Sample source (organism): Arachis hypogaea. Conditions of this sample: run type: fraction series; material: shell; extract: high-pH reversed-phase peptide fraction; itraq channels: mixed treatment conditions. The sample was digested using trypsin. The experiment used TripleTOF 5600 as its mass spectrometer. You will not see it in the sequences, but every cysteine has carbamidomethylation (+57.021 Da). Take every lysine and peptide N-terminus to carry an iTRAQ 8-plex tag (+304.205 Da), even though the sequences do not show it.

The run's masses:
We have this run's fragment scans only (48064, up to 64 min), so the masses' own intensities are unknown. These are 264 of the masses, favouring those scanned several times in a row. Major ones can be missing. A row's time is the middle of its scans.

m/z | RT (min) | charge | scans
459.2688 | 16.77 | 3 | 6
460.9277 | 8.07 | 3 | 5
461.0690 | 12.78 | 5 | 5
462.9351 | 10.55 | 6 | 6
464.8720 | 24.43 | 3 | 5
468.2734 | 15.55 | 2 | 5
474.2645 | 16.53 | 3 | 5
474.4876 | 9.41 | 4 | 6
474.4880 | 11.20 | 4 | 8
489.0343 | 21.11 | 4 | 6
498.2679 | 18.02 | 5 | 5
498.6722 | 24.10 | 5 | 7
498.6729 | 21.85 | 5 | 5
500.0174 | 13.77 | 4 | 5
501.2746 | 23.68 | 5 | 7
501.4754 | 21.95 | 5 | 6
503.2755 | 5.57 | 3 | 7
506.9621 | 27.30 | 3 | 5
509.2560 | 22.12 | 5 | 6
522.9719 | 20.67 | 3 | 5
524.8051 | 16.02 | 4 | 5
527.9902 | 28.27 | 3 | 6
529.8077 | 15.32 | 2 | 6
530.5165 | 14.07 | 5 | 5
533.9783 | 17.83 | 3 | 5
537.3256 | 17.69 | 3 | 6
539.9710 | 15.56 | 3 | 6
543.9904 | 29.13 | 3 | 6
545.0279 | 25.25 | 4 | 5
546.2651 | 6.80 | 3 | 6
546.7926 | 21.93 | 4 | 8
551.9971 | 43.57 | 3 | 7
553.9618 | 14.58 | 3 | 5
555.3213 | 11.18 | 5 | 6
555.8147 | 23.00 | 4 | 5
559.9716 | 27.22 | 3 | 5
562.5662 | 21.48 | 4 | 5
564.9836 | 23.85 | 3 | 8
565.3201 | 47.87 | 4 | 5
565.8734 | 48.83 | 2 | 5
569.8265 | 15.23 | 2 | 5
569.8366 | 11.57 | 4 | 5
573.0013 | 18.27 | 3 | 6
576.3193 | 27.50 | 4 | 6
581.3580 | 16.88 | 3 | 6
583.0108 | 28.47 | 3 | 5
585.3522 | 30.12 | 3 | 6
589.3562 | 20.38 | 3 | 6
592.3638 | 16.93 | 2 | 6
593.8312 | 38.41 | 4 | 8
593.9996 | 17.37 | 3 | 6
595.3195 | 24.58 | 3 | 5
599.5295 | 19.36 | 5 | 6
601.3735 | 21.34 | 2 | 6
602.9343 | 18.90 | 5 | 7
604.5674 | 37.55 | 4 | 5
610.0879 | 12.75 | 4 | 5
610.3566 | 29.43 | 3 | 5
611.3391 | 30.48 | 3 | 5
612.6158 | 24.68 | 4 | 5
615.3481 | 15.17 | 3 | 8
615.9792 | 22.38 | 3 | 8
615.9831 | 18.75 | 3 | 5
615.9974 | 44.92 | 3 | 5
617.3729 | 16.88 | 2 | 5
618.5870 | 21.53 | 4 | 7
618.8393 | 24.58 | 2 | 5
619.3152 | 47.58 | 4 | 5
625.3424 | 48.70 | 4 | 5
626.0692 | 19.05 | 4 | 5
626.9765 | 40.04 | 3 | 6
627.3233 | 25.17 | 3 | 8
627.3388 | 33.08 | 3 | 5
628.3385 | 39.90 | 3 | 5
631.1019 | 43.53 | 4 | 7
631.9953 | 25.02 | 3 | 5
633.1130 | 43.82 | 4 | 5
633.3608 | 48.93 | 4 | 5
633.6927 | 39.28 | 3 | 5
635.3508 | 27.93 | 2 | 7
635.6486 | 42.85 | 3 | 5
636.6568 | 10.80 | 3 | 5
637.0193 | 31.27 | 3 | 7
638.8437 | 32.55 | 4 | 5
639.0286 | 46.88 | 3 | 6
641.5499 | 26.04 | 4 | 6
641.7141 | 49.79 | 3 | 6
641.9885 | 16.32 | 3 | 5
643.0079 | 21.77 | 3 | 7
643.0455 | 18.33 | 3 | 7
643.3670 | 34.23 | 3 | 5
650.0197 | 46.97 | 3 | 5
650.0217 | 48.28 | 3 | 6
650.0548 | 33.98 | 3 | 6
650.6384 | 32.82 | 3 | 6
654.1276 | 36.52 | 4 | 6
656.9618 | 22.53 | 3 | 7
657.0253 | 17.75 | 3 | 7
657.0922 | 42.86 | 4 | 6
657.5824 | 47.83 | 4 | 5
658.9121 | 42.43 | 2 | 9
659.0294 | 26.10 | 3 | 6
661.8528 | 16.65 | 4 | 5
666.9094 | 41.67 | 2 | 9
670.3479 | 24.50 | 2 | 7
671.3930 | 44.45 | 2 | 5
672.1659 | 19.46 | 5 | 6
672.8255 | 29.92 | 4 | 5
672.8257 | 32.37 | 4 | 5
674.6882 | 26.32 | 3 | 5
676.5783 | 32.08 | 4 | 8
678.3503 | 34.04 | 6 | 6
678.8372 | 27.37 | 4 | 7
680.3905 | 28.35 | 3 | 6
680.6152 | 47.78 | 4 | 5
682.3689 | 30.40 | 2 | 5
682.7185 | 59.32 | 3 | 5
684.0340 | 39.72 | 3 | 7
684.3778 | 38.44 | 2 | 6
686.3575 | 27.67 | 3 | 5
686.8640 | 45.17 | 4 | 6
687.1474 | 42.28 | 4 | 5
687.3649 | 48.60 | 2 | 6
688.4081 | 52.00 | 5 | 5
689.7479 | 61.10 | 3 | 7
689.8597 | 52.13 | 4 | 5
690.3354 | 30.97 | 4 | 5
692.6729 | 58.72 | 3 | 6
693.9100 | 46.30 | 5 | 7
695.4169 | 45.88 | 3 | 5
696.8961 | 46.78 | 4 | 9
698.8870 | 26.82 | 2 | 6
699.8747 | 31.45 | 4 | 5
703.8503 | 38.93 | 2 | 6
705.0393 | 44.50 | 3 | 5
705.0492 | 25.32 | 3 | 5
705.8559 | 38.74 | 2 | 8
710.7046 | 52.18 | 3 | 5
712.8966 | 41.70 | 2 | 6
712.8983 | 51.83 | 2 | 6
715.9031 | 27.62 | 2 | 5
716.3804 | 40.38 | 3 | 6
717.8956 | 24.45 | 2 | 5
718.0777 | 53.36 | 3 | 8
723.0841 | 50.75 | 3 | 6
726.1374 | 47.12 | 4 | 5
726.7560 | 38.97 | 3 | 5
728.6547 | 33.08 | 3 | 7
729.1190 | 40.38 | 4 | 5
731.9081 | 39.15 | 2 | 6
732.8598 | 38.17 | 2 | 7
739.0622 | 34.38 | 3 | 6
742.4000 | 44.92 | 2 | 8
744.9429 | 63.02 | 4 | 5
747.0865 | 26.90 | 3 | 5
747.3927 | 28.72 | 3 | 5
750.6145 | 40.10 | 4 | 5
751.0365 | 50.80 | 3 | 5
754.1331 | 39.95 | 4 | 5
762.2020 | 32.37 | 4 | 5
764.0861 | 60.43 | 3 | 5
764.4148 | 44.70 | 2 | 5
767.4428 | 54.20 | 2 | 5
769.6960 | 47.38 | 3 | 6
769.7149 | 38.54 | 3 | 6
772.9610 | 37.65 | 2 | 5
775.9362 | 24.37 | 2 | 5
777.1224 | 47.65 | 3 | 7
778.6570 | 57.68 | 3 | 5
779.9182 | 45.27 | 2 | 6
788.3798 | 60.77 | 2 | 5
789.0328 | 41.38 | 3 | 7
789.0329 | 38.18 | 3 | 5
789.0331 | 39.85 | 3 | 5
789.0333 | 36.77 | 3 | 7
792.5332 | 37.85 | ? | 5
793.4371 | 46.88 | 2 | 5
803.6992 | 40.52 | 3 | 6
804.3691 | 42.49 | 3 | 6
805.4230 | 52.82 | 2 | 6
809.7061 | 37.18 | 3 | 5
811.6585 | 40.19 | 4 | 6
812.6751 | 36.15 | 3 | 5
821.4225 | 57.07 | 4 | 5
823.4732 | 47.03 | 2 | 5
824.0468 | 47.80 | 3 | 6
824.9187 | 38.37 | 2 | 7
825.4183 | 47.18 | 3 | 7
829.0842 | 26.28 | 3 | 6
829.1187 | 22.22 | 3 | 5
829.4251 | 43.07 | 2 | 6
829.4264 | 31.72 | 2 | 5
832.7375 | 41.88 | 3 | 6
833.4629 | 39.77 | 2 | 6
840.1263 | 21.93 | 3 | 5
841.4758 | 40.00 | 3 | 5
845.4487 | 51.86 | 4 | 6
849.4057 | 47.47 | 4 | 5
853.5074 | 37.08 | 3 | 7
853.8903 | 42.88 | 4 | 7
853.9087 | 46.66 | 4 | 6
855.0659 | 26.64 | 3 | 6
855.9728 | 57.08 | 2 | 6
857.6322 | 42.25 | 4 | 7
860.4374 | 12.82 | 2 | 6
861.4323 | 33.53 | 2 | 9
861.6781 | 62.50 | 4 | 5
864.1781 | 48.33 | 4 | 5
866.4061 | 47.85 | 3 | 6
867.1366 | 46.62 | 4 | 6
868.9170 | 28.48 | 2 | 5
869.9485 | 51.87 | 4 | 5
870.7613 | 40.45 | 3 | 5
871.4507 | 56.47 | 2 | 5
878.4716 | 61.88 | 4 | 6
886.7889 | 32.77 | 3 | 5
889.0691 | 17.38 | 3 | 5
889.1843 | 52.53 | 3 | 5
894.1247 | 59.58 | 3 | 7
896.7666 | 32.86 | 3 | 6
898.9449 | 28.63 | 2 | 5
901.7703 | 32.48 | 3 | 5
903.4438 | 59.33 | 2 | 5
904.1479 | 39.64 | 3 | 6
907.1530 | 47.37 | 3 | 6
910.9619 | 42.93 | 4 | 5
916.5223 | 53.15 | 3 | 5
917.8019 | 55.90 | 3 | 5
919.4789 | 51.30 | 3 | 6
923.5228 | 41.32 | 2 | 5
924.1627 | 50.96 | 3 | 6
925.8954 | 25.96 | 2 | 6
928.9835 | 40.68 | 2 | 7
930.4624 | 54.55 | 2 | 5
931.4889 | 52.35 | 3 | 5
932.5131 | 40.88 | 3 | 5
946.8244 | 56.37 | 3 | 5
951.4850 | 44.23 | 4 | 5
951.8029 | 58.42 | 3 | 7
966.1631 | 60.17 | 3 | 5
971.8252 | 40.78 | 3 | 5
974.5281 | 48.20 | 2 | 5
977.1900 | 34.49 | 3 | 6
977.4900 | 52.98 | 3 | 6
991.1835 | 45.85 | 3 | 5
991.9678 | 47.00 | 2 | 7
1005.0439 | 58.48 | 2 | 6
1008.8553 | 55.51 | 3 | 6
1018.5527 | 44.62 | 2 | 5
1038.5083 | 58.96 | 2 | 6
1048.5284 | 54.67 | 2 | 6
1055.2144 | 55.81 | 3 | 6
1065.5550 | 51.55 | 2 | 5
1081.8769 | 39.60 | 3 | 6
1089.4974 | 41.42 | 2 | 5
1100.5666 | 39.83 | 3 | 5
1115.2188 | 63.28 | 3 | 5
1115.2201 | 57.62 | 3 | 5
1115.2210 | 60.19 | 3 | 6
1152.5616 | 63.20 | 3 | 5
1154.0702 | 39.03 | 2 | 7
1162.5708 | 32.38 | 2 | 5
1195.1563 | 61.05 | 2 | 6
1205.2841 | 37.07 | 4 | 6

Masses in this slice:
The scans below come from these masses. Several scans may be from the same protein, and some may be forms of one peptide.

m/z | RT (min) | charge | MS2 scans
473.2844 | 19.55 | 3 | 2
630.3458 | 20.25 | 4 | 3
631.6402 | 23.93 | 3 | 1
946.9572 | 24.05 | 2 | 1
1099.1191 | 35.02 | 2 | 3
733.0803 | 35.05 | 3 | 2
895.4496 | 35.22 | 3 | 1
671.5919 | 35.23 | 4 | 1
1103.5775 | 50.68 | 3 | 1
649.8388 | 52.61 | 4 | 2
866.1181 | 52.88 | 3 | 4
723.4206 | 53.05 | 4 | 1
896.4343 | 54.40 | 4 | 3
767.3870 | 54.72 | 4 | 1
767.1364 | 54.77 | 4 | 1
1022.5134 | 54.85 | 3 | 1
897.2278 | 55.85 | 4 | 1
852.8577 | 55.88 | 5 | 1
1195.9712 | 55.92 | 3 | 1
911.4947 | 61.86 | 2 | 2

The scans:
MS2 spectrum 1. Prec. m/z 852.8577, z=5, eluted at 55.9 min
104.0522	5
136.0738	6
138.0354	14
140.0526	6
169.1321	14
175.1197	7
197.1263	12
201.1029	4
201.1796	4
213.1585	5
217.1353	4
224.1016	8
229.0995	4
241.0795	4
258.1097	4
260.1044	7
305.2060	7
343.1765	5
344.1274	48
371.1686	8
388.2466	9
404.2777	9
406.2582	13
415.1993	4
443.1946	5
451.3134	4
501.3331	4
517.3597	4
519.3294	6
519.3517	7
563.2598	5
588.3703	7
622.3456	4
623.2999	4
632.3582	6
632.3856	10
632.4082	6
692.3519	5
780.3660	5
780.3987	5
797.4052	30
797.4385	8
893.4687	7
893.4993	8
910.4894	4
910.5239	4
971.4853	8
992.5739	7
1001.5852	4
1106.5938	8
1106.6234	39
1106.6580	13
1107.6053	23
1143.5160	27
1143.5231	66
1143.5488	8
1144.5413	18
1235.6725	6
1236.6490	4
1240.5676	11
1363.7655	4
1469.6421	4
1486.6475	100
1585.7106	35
Peaks accounted for: 175.12 -> y1+ +R, 622.35 -> y6+, 893.50 -> y9+ +TGI, 992.57 -> y10+ +V, 404.28 -> b1+ +V, 517.36 -> b2+ +L, 632.39 -> b3+ +D, 1107.61 -> b8+, 136.07 -> Imm-Y
Candidates:
1) VLDPGSSFLELSQLAGHDLYGEPLPSAGIVTGIGPVHGR [0.60]
2) something else [0.40]

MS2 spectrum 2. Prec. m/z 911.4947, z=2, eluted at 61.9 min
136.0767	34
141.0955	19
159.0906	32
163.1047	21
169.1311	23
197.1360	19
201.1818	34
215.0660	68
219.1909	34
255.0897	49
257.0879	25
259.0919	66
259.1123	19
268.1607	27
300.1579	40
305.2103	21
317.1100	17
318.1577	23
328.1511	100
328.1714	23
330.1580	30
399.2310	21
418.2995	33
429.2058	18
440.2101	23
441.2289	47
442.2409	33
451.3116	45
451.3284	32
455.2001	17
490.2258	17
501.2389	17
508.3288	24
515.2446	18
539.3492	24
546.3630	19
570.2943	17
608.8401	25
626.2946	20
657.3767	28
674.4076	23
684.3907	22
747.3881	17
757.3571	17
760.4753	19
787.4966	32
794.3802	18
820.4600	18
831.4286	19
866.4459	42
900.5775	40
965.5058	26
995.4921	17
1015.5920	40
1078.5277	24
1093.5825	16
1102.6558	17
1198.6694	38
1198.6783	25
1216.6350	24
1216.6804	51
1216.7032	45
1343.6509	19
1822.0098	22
Peaks accounted for: 418.30 -> b1+ +L, 546.36 -> b2+ +Q, 674.41 -> b3+ +Q, 787.50 -> b4+ +L, 900.58 -> b5+ +I, 1015.59 -> b6+ +D, 1102.66 -> b7+ +S, 1216.68 -> b8+ +N, 657.38 -> b3-NH3+, 1198.67 -> b8-H2O+, 1822.01 -> precursor+, 305.21 -> whole tag
Candidates:
1) LQQLIDSNPVMLF [0.90]

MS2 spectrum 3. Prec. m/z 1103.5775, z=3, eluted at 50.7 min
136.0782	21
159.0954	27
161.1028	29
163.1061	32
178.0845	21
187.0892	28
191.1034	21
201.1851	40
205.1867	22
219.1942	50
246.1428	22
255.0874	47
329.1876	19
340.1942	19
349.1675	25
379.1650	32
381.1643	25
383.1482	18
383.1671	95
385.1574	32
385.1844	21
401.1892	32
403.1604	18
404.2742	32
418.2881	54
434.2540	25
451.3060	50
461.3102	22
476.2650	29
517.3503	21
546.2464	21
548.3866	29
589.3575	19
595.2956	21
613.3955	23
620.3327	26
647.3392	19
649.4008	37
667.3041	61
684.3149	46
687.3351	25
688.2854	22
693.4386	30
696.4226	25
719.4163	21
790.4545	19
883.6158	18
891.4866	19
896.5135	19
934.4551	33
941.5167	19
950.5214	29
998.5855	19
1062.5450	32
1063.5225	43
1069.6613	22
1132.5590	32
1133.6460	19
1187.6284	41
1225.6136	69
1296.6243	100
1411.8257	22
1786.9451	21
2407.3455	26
Peaks accounted for: 476.27 -> y4+, 934.46 -> y8+, 1296.62 -> y12+, 461.31 -> b1+ +R, 883.62 -> b5+, 1069.66 -> b6+ +W, 649.40 -> b8++ +LN(+0.98), 1411.83 -> b10+ +GG, 950.52 -> b15++, 941.52 -> b15-H2O++, 136.08 -> Imm-Y
Candidates:
1) RPLVLWLN(+0.98)GGPGCSSIAYGASEEIGPFR [0.55]
2) something else [0.45]

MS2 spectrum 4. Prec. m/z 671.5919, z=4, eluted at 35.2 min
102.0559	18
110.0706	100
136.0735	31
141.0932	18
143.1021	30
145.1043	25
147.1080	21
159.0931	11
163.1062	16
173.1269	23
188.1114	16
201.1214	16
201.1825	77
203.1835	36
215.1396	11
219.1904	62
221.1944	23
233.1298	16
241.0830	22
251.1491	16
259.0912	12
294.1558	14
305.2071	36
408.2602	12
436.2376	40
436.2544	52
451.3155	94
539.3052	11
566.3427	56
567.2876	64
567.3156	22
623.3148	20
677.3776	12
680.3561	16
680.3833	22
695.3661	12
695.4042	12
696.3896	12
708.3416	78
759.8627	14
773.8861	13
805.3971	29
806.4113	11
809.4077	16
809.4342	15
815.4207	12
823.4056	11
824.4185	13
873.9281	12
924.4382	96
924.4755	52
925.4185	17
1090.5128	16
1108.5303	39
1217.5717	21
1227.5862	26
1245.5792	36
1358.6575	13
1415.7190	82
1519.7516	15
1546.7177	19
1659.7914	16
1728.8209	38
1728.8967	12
Peaks accounted for: 451.32 -> y1+ +K, 566.34 -> y2+ +D, 824.42 -> y4+ +EE, 436.25 -> b1+ +M, 567.29 -> b2+ +M, 680.38 -> b3+ +L, 809.41 -> b4+ +E, 924.44 -> b5+ +D, 1108.53 -> b7+ +PS, 1245.58 -> b8+ +H, 1358.66 -> b9+ +L, 1415.72 -> b10+ +G, 708.34 -> b10++, 1546.72 -> b11+ +M, 773.89 -> b11++, 1659.79 -> b12+ +I, 873.93 -> b13++ +S, 677.38 -> y3-H2O+, 806.41 -> y4-H2O+, 823.41 -> y12-NH3++, 1090.51 -> b7-H2O+, 1227.59 -> b8-H2O+, 1728.82 -> b13-H2O+, 408.26 -> a1+, 539.31 -> a2+, 173.13 -> internal IS-CO, 201.12 -> internal IS, 251.15 -> internal HL, 259.09 -> internal EE, 110.07 -> Imm-H, 305.21 -> whole tag
Candidates:
1) MMLEDPSHLGMISLEEDK [0.99]

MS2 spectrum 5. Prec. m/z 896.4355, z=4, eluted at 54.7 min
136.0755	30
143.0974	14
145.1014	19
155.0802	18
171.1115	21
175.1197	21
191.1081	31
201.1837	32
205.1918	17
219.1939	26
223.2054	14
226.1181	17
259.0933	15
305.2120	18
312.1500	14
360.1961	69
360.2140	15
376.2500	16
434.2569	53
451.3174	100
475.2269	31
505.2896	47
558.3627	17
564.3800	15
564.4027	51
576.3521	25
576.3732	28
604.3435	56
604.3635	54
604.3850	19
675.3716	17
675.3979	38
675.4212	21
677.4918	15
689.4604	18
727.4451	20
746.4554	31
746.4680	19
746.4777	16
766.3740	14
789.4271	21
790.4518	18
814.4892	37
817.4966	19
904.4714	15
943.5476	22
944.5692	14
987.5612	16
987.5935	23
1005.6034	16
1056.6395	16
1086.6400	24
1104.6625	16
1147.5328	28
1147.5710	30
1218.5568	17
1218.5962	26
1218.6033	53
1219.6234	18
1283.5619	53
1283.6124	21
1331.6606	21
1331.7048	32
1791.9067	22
Peaks accounted for: none
Candidates: no reliable match

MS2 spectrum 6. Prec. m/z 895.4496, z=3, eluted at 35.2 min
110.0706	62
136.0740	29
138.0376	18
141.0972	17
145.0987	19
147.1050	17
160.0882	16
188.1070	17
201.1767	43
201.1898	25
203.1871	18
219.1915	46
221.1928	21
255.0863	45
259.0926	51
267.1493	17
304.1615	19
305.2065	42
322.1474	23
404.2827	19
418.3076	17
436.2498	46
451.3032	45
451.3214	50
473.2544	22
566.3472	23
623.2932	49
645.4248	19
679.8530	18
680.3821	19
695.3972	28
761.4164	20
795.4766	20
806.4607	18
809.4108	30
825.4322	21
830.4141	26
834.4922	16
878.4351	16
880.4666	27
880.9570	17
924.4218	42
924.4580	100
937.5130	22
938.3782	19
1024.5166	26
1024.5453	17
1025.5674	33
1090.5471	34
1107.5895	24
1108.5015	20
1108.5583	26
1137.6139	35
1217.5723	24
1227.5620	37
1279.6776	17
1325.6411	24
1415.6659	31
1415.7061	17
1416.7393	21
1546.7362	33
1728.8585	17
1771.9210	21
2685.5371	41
Peaks accounted for: 451.32 -> y1+ +K, 566.35 -> y2+ +D, 695.40 -> y3+ +E, 937.51 -> y5+ +LE, 1024.55 -> y6+ +S, 1137.61 -> y7+ +I, 880.47 -> y13++, 436.25 -> b1+ +M, 680.38 -> b3+ +ML, 809.41 -> b4+ +E, 924.46 -> b5+ +D, 623.29 -> b8++ +PSH, 679.85 -> b9++ +L, 1415.71 -> b10+ +G, 1546.74 -> b11+ +M, 830.41 -> b12++ +I, 1227.56 -> b8-H2O+, 1728.86 -> b13-H2O+, 110.07 -> Imm-H
Candidates:
1) MMLEDPSHLGMISLEEDK selected as M+1 [0.99]

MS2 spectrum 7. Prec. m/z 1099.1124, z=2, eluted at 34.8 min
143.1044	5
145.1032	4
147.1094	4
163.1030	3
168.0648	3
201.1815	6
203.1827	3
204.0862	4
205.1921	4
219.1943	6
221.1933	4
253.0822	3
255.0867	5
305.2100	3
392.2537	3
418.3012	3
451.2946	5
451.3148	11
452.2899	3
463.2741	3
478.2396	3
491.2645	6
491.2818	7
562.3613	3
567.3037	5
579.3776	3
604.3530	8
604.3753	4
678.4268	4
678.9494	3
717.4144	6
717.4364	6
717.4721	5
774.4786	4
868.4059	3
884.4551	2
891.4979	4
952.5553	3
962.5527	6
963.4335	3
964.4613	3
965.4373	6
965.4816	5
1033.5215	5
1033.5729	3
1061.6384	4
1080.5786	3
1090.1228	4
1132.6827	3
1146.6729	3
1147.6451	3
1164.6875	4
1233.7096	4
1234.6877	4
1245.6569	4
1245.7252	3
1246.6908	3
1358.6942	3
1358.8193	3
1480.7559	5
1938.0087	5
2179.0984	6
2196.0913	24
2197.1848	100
Peaks accounted for: 451.31 -> y1+ +K, 579.38 -> y2+ +Q, 952.56 -> y5+ +LEM, 1164.69 -> y7+ +IV, 491.28 -> b2+ +GE, 604.35 -> b3+ +L, 717.44 -> b4+ +I, 774.48 -> b5+ +G, 562.36 -> y2-NH3+, 1146.67 -> y7-H2O+, 463.27 -> a2+, 1090.12 -> precursor-H2O++, 305.21 -> whole tag
Candidates:
1) GELIGGSDIVLEMQK [0.99]

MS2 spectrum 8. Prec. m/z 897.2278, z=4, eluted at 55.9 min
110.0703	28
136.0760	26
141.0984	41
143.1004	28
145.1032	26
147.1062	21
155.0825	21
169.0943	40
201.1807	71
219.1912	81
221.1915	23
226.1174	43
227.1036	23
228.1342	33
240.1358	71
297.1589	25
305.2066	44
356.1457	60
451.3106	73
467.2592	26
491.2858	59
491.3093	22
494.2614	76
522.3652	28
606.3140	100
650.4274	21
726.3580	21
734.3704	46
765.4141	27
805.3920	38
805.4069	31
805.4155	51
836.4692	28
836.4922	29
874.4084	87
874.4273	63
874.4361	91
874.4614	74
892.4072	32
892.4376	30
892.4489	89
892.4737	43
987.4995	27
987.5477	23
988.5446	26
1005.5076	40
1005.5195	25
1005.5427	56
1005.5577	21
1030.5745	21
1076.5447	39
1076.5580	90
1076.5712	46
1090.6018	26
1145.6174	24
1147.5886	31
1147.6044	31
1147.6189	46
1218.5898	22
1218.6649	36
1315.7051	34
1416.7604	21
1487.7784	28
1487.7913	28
Peaks accounted for: 451.31 -> y1+ +K, 522.37 -> y2+ +A, 836.47 -> y5+ +ADQ, 1030.57 -> y7+ +GH, 1315.71 -> y10+ +GLD, 1416.76 -> y11+ +T, 1487.78 -> y12+ +A, 1090.60 -> y19++, 491.29 -> b1+ +W, 606.31 -> b2+ +D, 734.37 -> b3+ +Q, 805.42 -> b4+ +A, 892.45 -> b5+ +S, 1005.52 -> b6+ +L, 1076.57 -> b7+ +A, 1147.60 -> b8+ +A, 1218.66 -> b9+ +A, 874.44 -> b5-H2O+, 226.12 -> internal GPA, 240.14 -> internal PAA, 467.26 -> internal PAAVQ, 110.07 -> Imm-H
Candidates:
1) WDQASLAAAMGPAAVQLLATGLDGHADQAK [0.99]

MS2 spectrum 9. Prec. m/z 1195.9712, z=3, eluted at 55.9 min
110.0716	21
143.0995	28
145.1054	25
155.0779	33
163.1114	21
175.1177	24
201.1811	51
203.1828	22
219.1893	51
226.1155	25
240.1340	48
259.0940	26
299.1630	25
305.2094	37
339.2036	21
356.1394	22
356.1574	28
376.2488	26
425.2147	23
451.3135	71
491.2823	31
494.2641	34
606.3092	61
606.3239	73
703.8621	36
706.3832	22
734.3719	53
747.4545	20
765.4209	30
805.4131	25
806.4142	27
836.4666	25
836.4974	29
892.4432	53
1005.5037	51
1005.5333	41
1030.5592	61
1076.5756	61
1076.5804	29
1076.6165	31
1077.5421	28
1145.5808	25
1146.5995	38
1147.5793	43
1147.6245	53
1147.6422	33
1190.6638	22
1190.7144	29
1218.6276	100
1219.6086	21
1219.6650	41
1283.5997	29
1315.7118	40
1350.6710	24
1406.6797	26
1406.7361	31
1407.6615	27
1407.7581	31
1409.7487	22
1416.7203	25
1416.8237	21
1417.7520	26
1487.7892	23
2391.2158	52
Same neutral mass as scan 8, in a different charge state and at about the same time. Shared peaks include that scan's b6+, b7+, b8+, y1+, y5+, y7+, y10+ and y12+.
Peaks accounted for: 451.31 -> y1+ +K, 836.47 -> y5+, 1030.56 -> y7+ +GH, 1145.58 -> y8+ +D, 1315.71 -> y10+ +GL, 1416.72 -> y11+ +T, 1487.79 -> y12+ +A, 491.28 -> b1+ +W, 606.32 -> b2+ +D, 734.37 -> b3+ +Q, 805.41 -> b4+ +A, 892.44 -> b5+ +S, 1005.53 -> b6+ +L, 1076.58 -> b7+ +A, 1147.62 -> b8+ +A, 1218.63 -> b9+ +A, 1406.68 -> b11+ +MG, 1417.75 -> y27-H2O++, 706.38 -> a3+, 226.12 -> internal GPA, 240.13 -> internal PAA, 339.20 -> internal PAAV, 110.07 -> Imm-H, 305.21 -> whole tag, 806.41 -> b4+ 13C
Candidates:
1) WDQASLAAAMGPAAVQLLATGLDGHADQAK [0.99]

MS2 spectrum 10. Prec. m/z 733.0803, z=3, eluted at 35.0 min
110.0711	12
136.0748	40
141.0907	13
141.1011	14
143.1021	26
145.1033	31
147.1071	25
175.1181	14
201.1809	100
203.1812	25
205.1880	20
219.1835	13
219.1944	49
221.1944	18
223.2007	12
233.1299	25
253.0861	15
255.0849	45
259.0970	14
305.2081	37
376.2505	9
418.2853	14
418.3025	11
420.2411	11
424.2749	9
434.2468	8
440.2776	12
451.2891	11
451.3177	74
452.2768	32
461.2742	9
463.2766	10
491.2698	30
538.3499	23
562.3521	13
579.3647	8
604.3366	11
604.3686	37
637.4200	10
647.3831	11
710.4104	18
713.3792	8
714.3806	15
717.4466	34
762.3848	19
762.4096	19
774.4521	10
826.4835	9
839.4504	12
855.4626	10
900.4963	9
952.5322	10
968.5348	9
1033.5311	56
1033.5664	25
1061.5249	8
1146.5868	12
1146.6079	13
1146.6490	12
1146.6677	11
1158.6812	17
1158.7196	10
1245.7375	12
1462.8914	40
Same neutral mass as scan 7, in a different charge state and at about the same time. Recurring here: scan 7's b2+, b4+, y1+ and y2+.
Peaks accounted for: 451.32 -> y1+ +K, 579.36 -> y2+ +Q, 710.41 -> y3+ +M, 839.45 -> y4+ +E, 420.24 -> y4++, 952.53 -> y5+ +L, 491.27 -> b2+ +GE, 604.37 -> b3+ +L, 717.45 -> b4+ +I, 774.45 -> b5+ +G, 1033.53 -> b8+ +GSD, 1146.65 -> b9+ +I, 562.35 -> y2-NH3+, 1146.67 -> y7-H2O+, 900.50 -> b7-H2O+, 463.28 -> a2+, 305.21 -> whole tag
Candidates:
1) GELIGGSDIVLEMQK [0.99]

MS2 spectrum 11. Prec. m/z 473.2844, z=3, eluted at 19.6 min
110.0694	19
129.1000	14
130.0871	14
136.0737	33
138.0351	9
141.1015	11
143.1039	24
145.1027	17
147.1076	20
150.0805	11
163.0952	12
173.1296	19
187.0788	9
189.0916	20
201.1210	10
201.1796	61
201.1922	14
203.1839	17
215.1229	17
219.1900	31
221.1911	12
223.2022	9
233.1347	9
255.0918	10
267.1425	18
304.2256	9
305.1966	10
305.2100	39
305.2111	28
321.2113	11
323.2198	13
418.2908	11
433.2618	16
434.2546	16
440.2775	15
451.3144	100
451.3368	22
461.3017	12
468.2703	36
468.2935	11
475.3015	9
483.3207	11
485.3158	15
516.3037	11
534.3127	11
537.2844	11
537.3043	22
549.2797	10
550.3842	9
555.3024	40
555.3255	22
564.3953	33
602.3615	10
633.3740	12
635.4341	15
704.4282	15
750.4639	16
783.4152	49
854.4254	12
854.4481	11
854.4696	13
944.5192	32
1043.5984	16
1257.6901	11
Peaks accounted for: 451.31 -> y1+ +K, 564.40 -> y2+ +L, 635.43 -> y3+ +A, 750.46 -> y4+ +D, 468.27 -> b1+ +Y, 555.30 -> b2+ +S, 783.42 -> b4+ +ID, 854.45 -> b5+ +A, 537.28 -> b2-H2O+, 440.28 -> a1+, 136.07 -> Imm-Y, 305.21 -> whole tag
Candidates:
1) YSIDALK [0.99]

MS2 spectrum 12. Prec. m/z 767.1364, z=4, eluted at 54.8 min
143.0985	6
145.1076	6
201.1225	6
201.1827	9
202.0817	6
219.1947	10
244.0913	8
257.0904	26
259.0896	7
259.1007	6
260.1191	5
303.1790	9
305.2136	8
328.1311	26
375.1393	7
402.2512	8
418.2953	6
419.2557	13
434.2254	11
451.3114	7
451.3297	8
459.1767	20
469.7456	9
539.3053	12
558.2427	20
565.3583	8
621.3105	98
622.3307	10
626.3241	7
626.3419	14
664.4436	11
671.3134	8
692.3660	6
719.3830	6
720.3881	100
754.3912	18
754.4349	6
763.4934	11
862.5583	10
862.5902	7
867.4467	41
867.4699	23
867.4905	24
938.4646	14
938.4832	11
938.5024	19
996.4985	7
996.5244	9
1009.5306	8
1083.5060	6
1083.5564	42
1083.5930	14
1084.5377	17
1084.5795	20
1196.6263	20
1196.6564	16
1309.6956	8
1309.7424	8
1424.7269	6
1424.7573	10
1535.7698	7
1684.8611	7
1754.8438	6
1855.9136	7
Peaks accounted for: 303.18 -> y2+ +QR, 402.25 -> y3+ +V, 539.31 -> y4+ +H, 626.34 -> y5+ +S, 754.39 -> y6+ +Q, 867.47 -> y7+ +L, 996.52 -> y8+ +E, 1083.56 -> y9+ +S, 1196.63 -> y10+ +I, 1309.74 -> y11+ +L, 1424.76 -> y12+ +D, 1855.91 -> y16+, 419.26 -> b1+ +N, 621.31 -> b3+ +SD, 720.39 -> b4+ +V, 867.45 -> b5+ +F, 938.48 -> b6+ +A, 1009.53 -> b7+ +A, 1535.77 -> y13-NH3+, 201.12 -> internal IS, 202.08 -> internal NS, 244.09 -> internal QD, 305.21 -> whole tag
Candidates:
1) NSDVFAANSTAMQDLISELQSHVQR [0.99]

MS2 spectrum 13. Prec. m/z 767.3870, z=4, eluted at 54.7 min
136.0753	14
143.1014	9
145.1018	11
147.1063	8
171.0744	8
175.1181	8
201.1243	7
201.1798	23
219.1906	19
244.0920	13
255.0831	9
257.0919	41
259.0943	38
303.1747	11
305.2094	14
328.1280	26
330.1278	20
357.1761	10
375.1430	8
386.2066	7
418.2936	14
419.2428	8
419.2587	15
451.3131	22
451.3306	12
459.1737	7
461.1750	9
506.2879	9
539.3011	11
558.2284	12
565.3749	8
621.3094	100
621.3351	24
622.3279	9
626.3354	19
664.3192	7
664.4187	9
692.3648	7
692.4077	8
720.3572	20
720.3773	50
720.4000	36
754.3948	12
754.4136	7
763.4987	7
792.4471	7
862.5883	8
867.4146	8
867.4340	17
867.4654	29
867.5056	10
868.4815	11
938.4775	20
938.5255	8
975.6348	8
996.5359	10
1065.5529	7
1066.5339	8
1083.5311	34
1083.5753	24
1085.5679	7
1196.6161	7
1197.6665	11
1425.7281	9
Peaks accounted for: 175.12 -> y1+ +R, 303.17 -> y2+ +Q, 539.30 -> y4+ +HV, 626.34 -> y5+ +S, 754.39 -> y6+ +Q, 996.54 -> y8+ +EL, 1083.58 -> y9+ +S, 1196.62 -> y10+ +I, 419.26 -> b1+ +N, 506.29 -> b2+ +S, 621.31 -> b3+ +D, 720.38 -> b4+ +V, 867.47 -> b5+ +F, 938.48 -> b6+ +A, 1065.55 -> y9-H2O+, 1066.53 -> y9-NH3+, 357.18 -> internal QDL, 305.21 -> whole tag
Candidates:
1) NSDVFAANSTAMQDLISELQSHVQR selected as M+1 [0.90]
2) NSDVFAAN(+0.98)STAMQDLISELQSHVQR [0.05]
Deamidation and a 13C precursor both add about 1 Da.

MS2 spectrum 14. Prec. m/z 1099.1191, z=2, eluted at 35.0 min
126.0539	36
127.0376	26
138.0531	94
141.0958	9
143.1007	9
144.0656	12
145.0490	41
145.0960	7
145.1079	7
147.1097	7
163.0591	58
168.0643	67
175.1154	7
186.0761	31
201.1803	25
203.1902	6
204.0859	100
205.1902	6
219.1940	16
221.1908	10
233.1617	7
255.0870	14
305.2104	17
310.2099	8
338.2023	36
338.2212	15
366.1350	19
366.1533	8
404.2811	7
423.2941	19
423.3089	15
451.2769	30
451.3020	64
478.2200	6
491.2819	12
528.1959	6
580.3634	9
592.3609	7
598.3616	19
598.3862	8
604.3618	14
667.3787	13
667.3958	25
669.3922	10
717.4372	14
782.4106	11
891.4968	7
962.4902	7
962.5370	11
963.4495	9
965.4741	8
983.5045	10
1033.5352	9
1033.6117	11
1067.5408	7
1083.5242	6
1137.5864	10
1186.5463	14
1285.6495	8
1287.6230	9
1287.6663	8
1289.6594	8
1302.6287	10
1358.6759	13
Same neutral mass as scan 10, in a different charge state and at about the same time. The peaks in common include that scan's b2+, b3+, b4+ and b8+.
Peaks accounted for: 491.28 -> b2+ +GE, 604.36 -> b3+ +L, 717.44 -> b4+ +I, 1033.54 -> b8+, 1033.61 -> y6-H2O+, 305.21 -> whole tag
Candidates:
1) GELIGGSDIVLEMQK [0.90]

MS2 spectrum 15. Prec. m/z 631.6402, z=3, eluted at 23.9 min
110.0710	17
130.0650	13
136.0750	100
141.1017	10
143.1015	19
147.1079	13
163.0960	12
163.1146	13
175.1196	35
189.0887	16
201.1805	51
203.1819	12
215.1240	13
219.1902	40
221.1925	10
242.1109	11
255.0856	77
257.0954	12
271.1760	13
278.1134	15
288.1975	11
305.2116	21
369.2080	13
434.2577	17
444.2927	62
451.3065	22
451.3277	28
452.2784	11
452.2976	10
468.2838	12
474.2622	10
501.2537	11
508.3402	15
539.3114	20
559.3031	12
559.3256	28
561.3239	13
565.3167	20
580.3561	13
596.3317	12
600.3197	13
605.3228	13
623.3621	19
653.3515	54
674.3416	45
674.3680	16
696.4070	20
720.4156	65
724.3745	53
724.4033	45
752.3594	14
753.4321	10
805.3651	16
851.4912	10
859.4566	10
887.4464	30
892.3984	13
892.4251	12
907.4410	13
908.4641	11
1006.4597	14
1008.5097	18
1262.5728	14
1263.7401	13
Peaks accounted for: 175.12 -> y1+ +R, 288.20 -> y2+ +L, 444.29 -> y4+ +GV, 559.33 -> y5+ +N(+0.98), 674.34 -> y6+ +D, 892.43 -> y8+ +SM, 1006.46 -> y9+ +N, 452.28 -> b1+ +F, 596.33 -> b3+ +GS, 653.35 -> b4+ +G, 724.40 -> b5+ +A, 887.45 -> b6+ +Y, 271.18 -> y2-NH3+, 859.46 -> a6+, 136.08 -> Imm-Y, 305.21 -> whole tag
Candidates:
1) FGSGAYNSMDN(+0.98)GVLR [0.98]

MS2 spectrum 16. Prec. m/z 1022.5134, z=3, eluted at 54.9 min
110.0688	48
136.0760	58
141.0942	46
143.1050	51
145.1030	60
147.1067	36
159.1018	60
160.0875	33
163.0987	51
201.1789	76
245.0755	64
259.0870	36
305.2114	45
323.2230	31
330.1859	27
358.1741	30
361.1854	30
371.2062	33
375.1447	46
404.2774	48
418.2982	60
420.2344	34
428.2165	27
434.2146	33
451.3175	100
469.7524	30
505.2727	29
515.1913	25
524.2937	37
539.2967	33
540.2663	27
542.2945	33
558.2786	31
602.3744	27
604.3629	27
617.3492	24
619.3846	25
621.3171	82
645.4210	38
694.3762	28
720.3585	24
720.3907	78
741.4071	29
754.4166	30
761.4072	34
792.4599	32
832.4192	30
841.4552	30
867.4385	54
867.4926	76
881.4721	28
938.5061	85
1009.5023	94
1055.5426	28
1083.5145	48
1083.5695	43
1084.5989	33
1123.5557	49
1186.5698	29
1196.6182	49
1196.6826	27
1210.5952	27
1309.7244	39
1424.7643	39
The same neutral mass as scan 12, in a different charge state and at about the same time. The peaks in common include scan 12's b3+, b4+, b5+, y4+, y9+, y10+, y11+ and y12+.
Peaks accounted for: 539.30 -> y4+, 867.49 -> y7+ +LQS, 1083.57 -> y9+ +SE, 1196.62 -> y10+ +I, 1309.72 -> y11+ +L, 1424.76 -> y12+ +D, 621.32 -> b3+ +NSD, 720.39 -> b4+ +V, 867.44 -> b5+ +F, 938.51 -> b6+ +A, 1123.56 -> b8+ +AN, 1210.60 -> b9+ +S, 110.07 -> Imm-H, 305.21 -> whole tag
Candidates:
1) NSDVFAANSTAMQDLISELQSHVQR [0.99]

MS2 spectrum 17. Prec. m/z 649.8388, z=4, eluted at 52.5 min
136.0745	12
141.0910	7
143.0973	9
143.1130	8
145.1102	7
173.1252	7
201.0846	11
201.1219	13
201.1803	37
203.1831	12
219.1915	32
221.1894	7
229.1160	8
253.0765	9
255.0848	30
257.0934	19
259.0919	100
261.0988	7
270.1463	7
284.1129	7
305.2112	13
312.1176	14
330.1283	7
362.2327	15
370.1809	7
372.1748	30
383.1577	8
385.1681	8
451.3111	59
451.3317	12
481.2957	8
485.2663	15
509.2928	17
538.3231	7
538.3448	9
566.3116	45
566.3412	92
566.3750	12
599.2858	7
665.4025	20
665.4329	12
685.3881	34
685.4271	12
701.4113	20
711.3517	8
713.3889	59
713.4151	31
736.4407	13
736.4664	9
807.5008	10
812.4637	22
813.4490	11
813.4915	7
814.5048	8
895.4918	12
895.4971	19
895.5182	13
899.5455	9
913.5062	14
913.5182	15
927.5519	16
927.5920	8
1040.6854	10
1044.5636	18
Peaks accounted for: 451.31 -> y1+ +K, 566.34 -> y2+ +D, 665.40 -> y3+ +V, 736.44 -> y4+ +A, 807.50 -> y5+ +A, 362.23 -> b1+ +G, 509.29 -> b2+ +F, 713.39 -> b4+ +GF, 812.46 -> b5+ +V, 913.51 -> b6+ +T, 1044.56 -> b7+ +M, 895.50 -> b6-H2O+, 538.32 -> a3+, 312.12 -> internal EEA-H2O, 330.13 -> internal EEA, 305.21 -> whole tag
Candidates:
1) GFGFVTMSTVEEAEAAVDK [0.99]

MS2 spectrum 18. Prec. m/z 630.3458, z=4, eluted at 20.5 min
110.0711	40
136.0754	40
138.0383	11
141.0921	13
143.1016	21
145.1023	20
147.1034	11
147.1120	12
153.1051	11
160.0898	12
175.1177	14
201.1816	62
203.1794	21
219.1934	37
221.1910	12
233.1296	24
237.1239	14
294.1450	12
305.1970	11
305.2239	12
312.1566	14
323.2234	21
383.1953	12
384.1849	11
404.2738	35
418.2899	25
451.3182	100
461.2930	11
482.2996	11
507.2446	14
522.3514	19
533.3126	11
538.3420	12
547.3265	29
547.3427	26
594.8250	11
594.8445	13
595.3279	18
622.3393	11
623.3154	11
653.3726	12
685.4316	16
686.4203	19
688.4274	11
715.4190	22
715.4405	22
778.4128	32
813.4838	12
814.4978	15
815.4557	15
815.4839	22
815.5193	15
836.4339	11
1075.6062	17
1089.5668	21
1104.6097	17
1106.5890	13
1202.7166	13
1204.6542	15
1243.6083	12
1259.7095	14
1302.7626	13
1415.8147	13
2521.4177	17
Peaks accounted for: none
Candidates: not identified

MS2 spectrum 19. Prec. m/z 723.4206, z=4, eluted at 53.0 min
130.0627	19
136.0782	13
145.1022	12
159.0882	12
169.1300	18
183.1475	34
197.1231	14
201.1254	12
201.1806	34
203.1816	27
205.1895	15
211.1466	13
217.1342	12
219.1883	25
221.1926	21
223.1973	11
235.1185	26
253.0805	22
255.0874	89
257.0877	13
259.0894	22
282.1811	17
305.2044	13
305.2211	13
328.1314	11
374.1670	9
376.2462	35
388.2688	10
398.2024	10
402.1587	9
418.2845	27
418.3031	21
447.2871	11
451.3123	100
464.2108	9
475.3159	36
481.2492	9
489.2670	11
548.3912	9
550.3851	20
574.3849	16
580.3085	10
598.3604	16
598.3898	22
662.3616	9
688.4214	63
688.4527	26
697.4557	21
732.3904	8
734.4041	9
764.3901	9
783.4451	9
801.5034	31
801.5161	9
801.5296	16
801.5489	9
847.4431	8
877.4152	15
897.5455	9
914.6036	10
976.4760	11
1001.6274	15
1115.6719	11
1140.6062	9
Peaks accounted for: 451.31 -> y1+ +K, 598.39 -> y2+ +F, 697.46 -> y3+ +V, 897.55 -> y5+ +AE, 376.25 -> b1+ +A, 475.32 -> b2+ +V, 574.38 -> b3+ +V, 688.42 -> b4+ +N, 801.52 -> b5+ +I, 914.60 -> b6+ +I, 1001.63 -> b7+ +S, 1115.67 -> b8+ +N, 282.18 -> internal PIA, 398.20 -> internal SNPV
Candidates:
1) AVVNIISNPVNSTVPIAAEVFK [0.99]

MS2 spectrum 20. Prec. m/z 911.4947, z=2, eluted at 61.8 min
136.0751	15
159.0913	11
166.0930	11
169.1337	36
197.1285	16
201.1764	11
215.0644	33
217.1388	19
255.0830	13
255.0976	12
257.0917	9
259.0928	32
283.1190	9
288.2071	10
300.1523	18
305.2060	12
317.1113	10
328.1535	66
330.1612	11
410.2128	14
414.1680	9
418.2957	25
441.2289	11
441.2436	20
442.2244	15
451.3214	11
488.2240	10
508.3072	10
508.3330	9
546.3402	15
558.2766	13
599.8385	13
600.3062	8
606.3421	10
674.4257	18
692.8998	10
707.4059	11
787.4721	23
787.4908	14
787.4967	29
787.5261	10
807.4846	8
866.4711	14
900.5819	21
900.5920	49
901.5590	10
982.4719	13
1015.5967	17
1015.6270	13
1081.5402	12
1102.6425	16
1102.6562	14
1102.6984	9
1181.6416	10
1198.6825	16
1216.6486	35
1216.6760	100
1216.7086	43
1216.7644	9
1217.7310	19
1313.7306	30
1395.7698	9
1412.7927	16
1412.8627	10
Same precursor as scan 2 and at about the same time. The peaks in common include that scan's b1+, b4+, b5+, b6+, b7+ and b8+.
Peaks accounted for: 410.21 -> y3+ +MLF, 606.34 -> y5+ +PV, 418.30 -> b1+ +L, 674.43 -> b3+ +QQ, 787.50 -> b4+ +L, 900.58 -> b5+ +I, 1015.60 -> b6+ +D, 1102.64 -> b7+ +S, 1216.68 -> b8+ +N, 1313.73 -> b9+ +P, 1412.79 -> b10+ +V, 1198.68 -> b8-H2O+, 1395.77 -> b10-NH3+, 317.11 -> internal DSN
Candidates:
1) LQQLIDSNPVMLF [0.90]

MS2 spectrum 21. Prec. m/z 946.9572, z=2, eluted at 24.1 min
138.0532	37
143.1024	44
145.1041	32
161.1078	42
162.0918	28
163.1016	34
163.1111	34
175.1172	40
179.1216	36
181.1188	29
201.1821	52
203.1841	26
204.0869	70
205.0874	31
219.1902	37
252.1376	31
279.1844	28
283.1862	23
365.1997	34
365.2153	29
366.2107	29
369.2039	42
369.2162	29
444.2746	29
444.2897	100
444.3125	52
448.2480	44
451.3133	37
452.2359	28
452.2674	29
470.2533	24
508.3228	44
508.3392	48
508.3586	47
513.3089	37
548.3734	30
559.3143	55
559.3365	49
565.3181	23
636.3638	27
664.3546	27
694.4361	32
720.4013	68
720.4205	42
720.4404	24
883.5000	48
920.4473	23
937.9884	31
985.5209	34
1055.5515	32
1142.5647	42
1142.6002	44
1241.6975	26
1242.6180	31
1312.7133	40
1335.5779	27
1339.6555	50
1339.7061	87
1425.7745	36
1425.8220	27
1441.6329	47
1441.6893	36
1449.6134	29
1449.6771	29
Same neutral mass as scan 15, in a different charge state and at about the same time. The peaks in common include scan 15's y1+, y4+ and y5+.
Peaks accounted for: 175.12 -> y1+ +R, 444.29 -> y4+ +GVL, 559.31 -> y5+ +N(+0.98), 1441.63 -> y14+, 1449.61 -> b11+
Candidates:
1) FGSGAYNSMDN(+0.98)GVLR [0.70]
2) something else [0.30]

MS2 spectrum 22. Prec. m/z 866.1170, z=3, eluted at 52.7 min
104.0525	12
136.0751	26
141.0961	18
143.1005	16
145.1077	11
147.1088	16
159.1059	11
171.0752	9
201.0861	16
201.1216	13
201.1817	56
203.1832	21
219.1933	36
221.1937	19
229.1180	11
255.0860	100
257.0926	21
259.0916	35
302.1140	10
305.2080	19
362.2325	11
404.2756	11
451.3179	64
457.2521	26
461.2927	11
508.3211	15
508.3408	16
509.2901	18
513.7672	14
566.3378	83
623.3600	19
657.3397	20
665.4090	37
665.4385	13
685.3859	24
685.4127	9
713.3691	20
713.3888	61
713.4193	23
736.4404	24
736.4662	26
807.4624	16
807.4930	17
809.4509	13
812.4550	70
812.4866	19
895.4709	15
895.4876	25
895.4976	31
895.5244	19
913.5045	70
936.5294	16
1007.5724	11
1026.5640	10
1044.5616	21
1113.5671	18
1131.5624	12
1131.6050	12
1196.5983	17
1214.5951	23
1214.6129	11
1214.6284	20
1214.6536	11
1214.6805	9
Same neutral mass as scan 17, in a different charge state and at about the same time. The peaks in common include that scan's b5+, b6+, b7+, y1+, y2+, y3+, y4+ and y5+.
Peaks accounted for: 451.32 -> y1+ +K, 566.34 -> y2+ +D, 665.41 -> y3+ +V, 736.44 -> y4+ +A, 807.49 -> y5+ +A, 936.53 -> y6+ +E, 1007.57 -> y7+ +A, 362.23 -> b1+ +G, 713.39 -> b4+ +FGF, 812.46 -> b5+ +V, 913.50 -> b6+ +T, 1044.56 -> b7+ +M, 1131.56 -> b8+ +S, 895.50 -> b6-H2O+, 1113.57 -> b8-H2O+, 1214.61 -> b9-H2O+, 104.05 -> Imm-M
Candidates:
1) GFGFVTMSTVEEAEAAVDK [0.99]

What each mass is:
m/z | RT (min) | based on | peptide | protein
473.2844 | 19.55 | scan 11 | YSIDALK | Carboxypeptidase (A0A445BD24)
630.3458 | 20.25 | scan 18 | not assigned | -
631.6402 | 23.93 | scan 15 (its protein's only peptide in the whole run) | FGSGAYNSMDN(+0.98)GVLR | Acyl-coenzyme A oxidase (A0A444WUN4) (rests on one peptide)
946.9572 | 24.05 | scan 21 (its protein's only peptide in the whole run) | FGSGAYNSMDN(+0.98)GVLR (uncertain) | Acyl-coenzyme A oxidase (A0A444WUN4), if the peptide is right (rests on one peptide)
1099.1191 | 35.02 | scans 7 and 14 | GELIGGSDIVLEMQK | Thioredoxin domain-containing protein (A0A445DR51)
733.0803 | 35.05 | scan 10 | GELIGGSDIVLEMQK | Thioredoxin domain-containing protein (A0A445DR51)
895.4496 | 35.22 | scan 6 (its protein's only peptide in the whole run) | MMLEDPSHLGMISLEEDK selected as M+1 | Alkaline/neutral invertase (A0A6B9VFP4) (rests on one peptide)
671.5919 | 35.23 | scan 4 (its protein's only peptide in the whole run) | MMLEDPSHLGMISLEEDK | Alkaline/neutral invertase (A0A6B9VFP4) (rests on one peptide)
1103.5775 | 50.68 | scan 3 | RPLVLWLN(+0.98)GGPGCSSIAYGASEEIGPFR (uncertain) | Carboxypeptidase (A0A445BD24), if the peptide is right
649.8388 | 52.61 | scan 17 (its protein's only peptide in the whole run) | GFGFVTMSTVEEAEAAVDK | galactinol--sucrose galactosyltransferase (A0A445AAQ5) (rests on one peptide)
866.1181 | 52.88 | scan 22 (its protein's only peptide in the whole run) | GFGFVTMSTVEEAEAAVDK | galactinol--sucrose galactosyltransferase (A0A445AAQ5) (rests on one peptide)
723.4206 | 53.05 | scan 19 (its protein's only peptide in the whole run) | AVVNIISNPVNSTVPIAAEVFK | Malate dehydrogenase (A0A444ZAV9) (rests on one peptide)
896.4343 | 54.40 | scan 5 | not assigned | -
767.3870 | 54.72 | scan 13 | NSDVFAANSTAMQDLISELQSHVQR selected as M+1 | methylcrotonoyl-CoA carboxylase (A0A444X3K9)
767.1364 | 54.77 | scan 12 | NSDVFAANSTAMQDLISELQSHVQR | methylcrotonoyl-CoA carboxylase (A0A444X3K9)
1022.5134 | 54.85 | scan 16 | NSDVFAANSTAMQDLISELQSHVQR | methylcrotonoyl-CoA carboxylase (A0A444X3K9)
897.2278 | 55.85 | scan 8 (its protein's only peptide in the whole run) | WDQASLAAAMGPAAVQLLATGLDGHADQAK | transaldolase (A0A445ASR2) (rests on one peptide)
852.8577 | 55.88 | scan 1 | VLDPGSSFLELSQLAGHDLYGEPLPSAGIVTGIGPVHGR (uncertain) | methylcrotonoyl-CoA carboxylase (A0A444X3K9), if the peptide is right
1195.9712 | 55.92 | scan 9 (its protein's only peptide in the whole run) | WDQASLAAAMGPAAVQLLATGLDGHADQAK | transaldolase (A0A445ASR2) (rests on one peptide)
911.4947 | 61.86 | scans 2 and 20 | LQQLIDSNPVMLF | Thioredoxin domain-containing protein (A0A445DR51)

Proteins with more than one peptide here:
- Scans 2, 7, 10, 14 and 20: 2 peptides of Thioredoxin domain-containing protein (Ahy_A03g011579, A0A445DR51). These scans cover residues 161-173 and 360-374 of its 491 residues.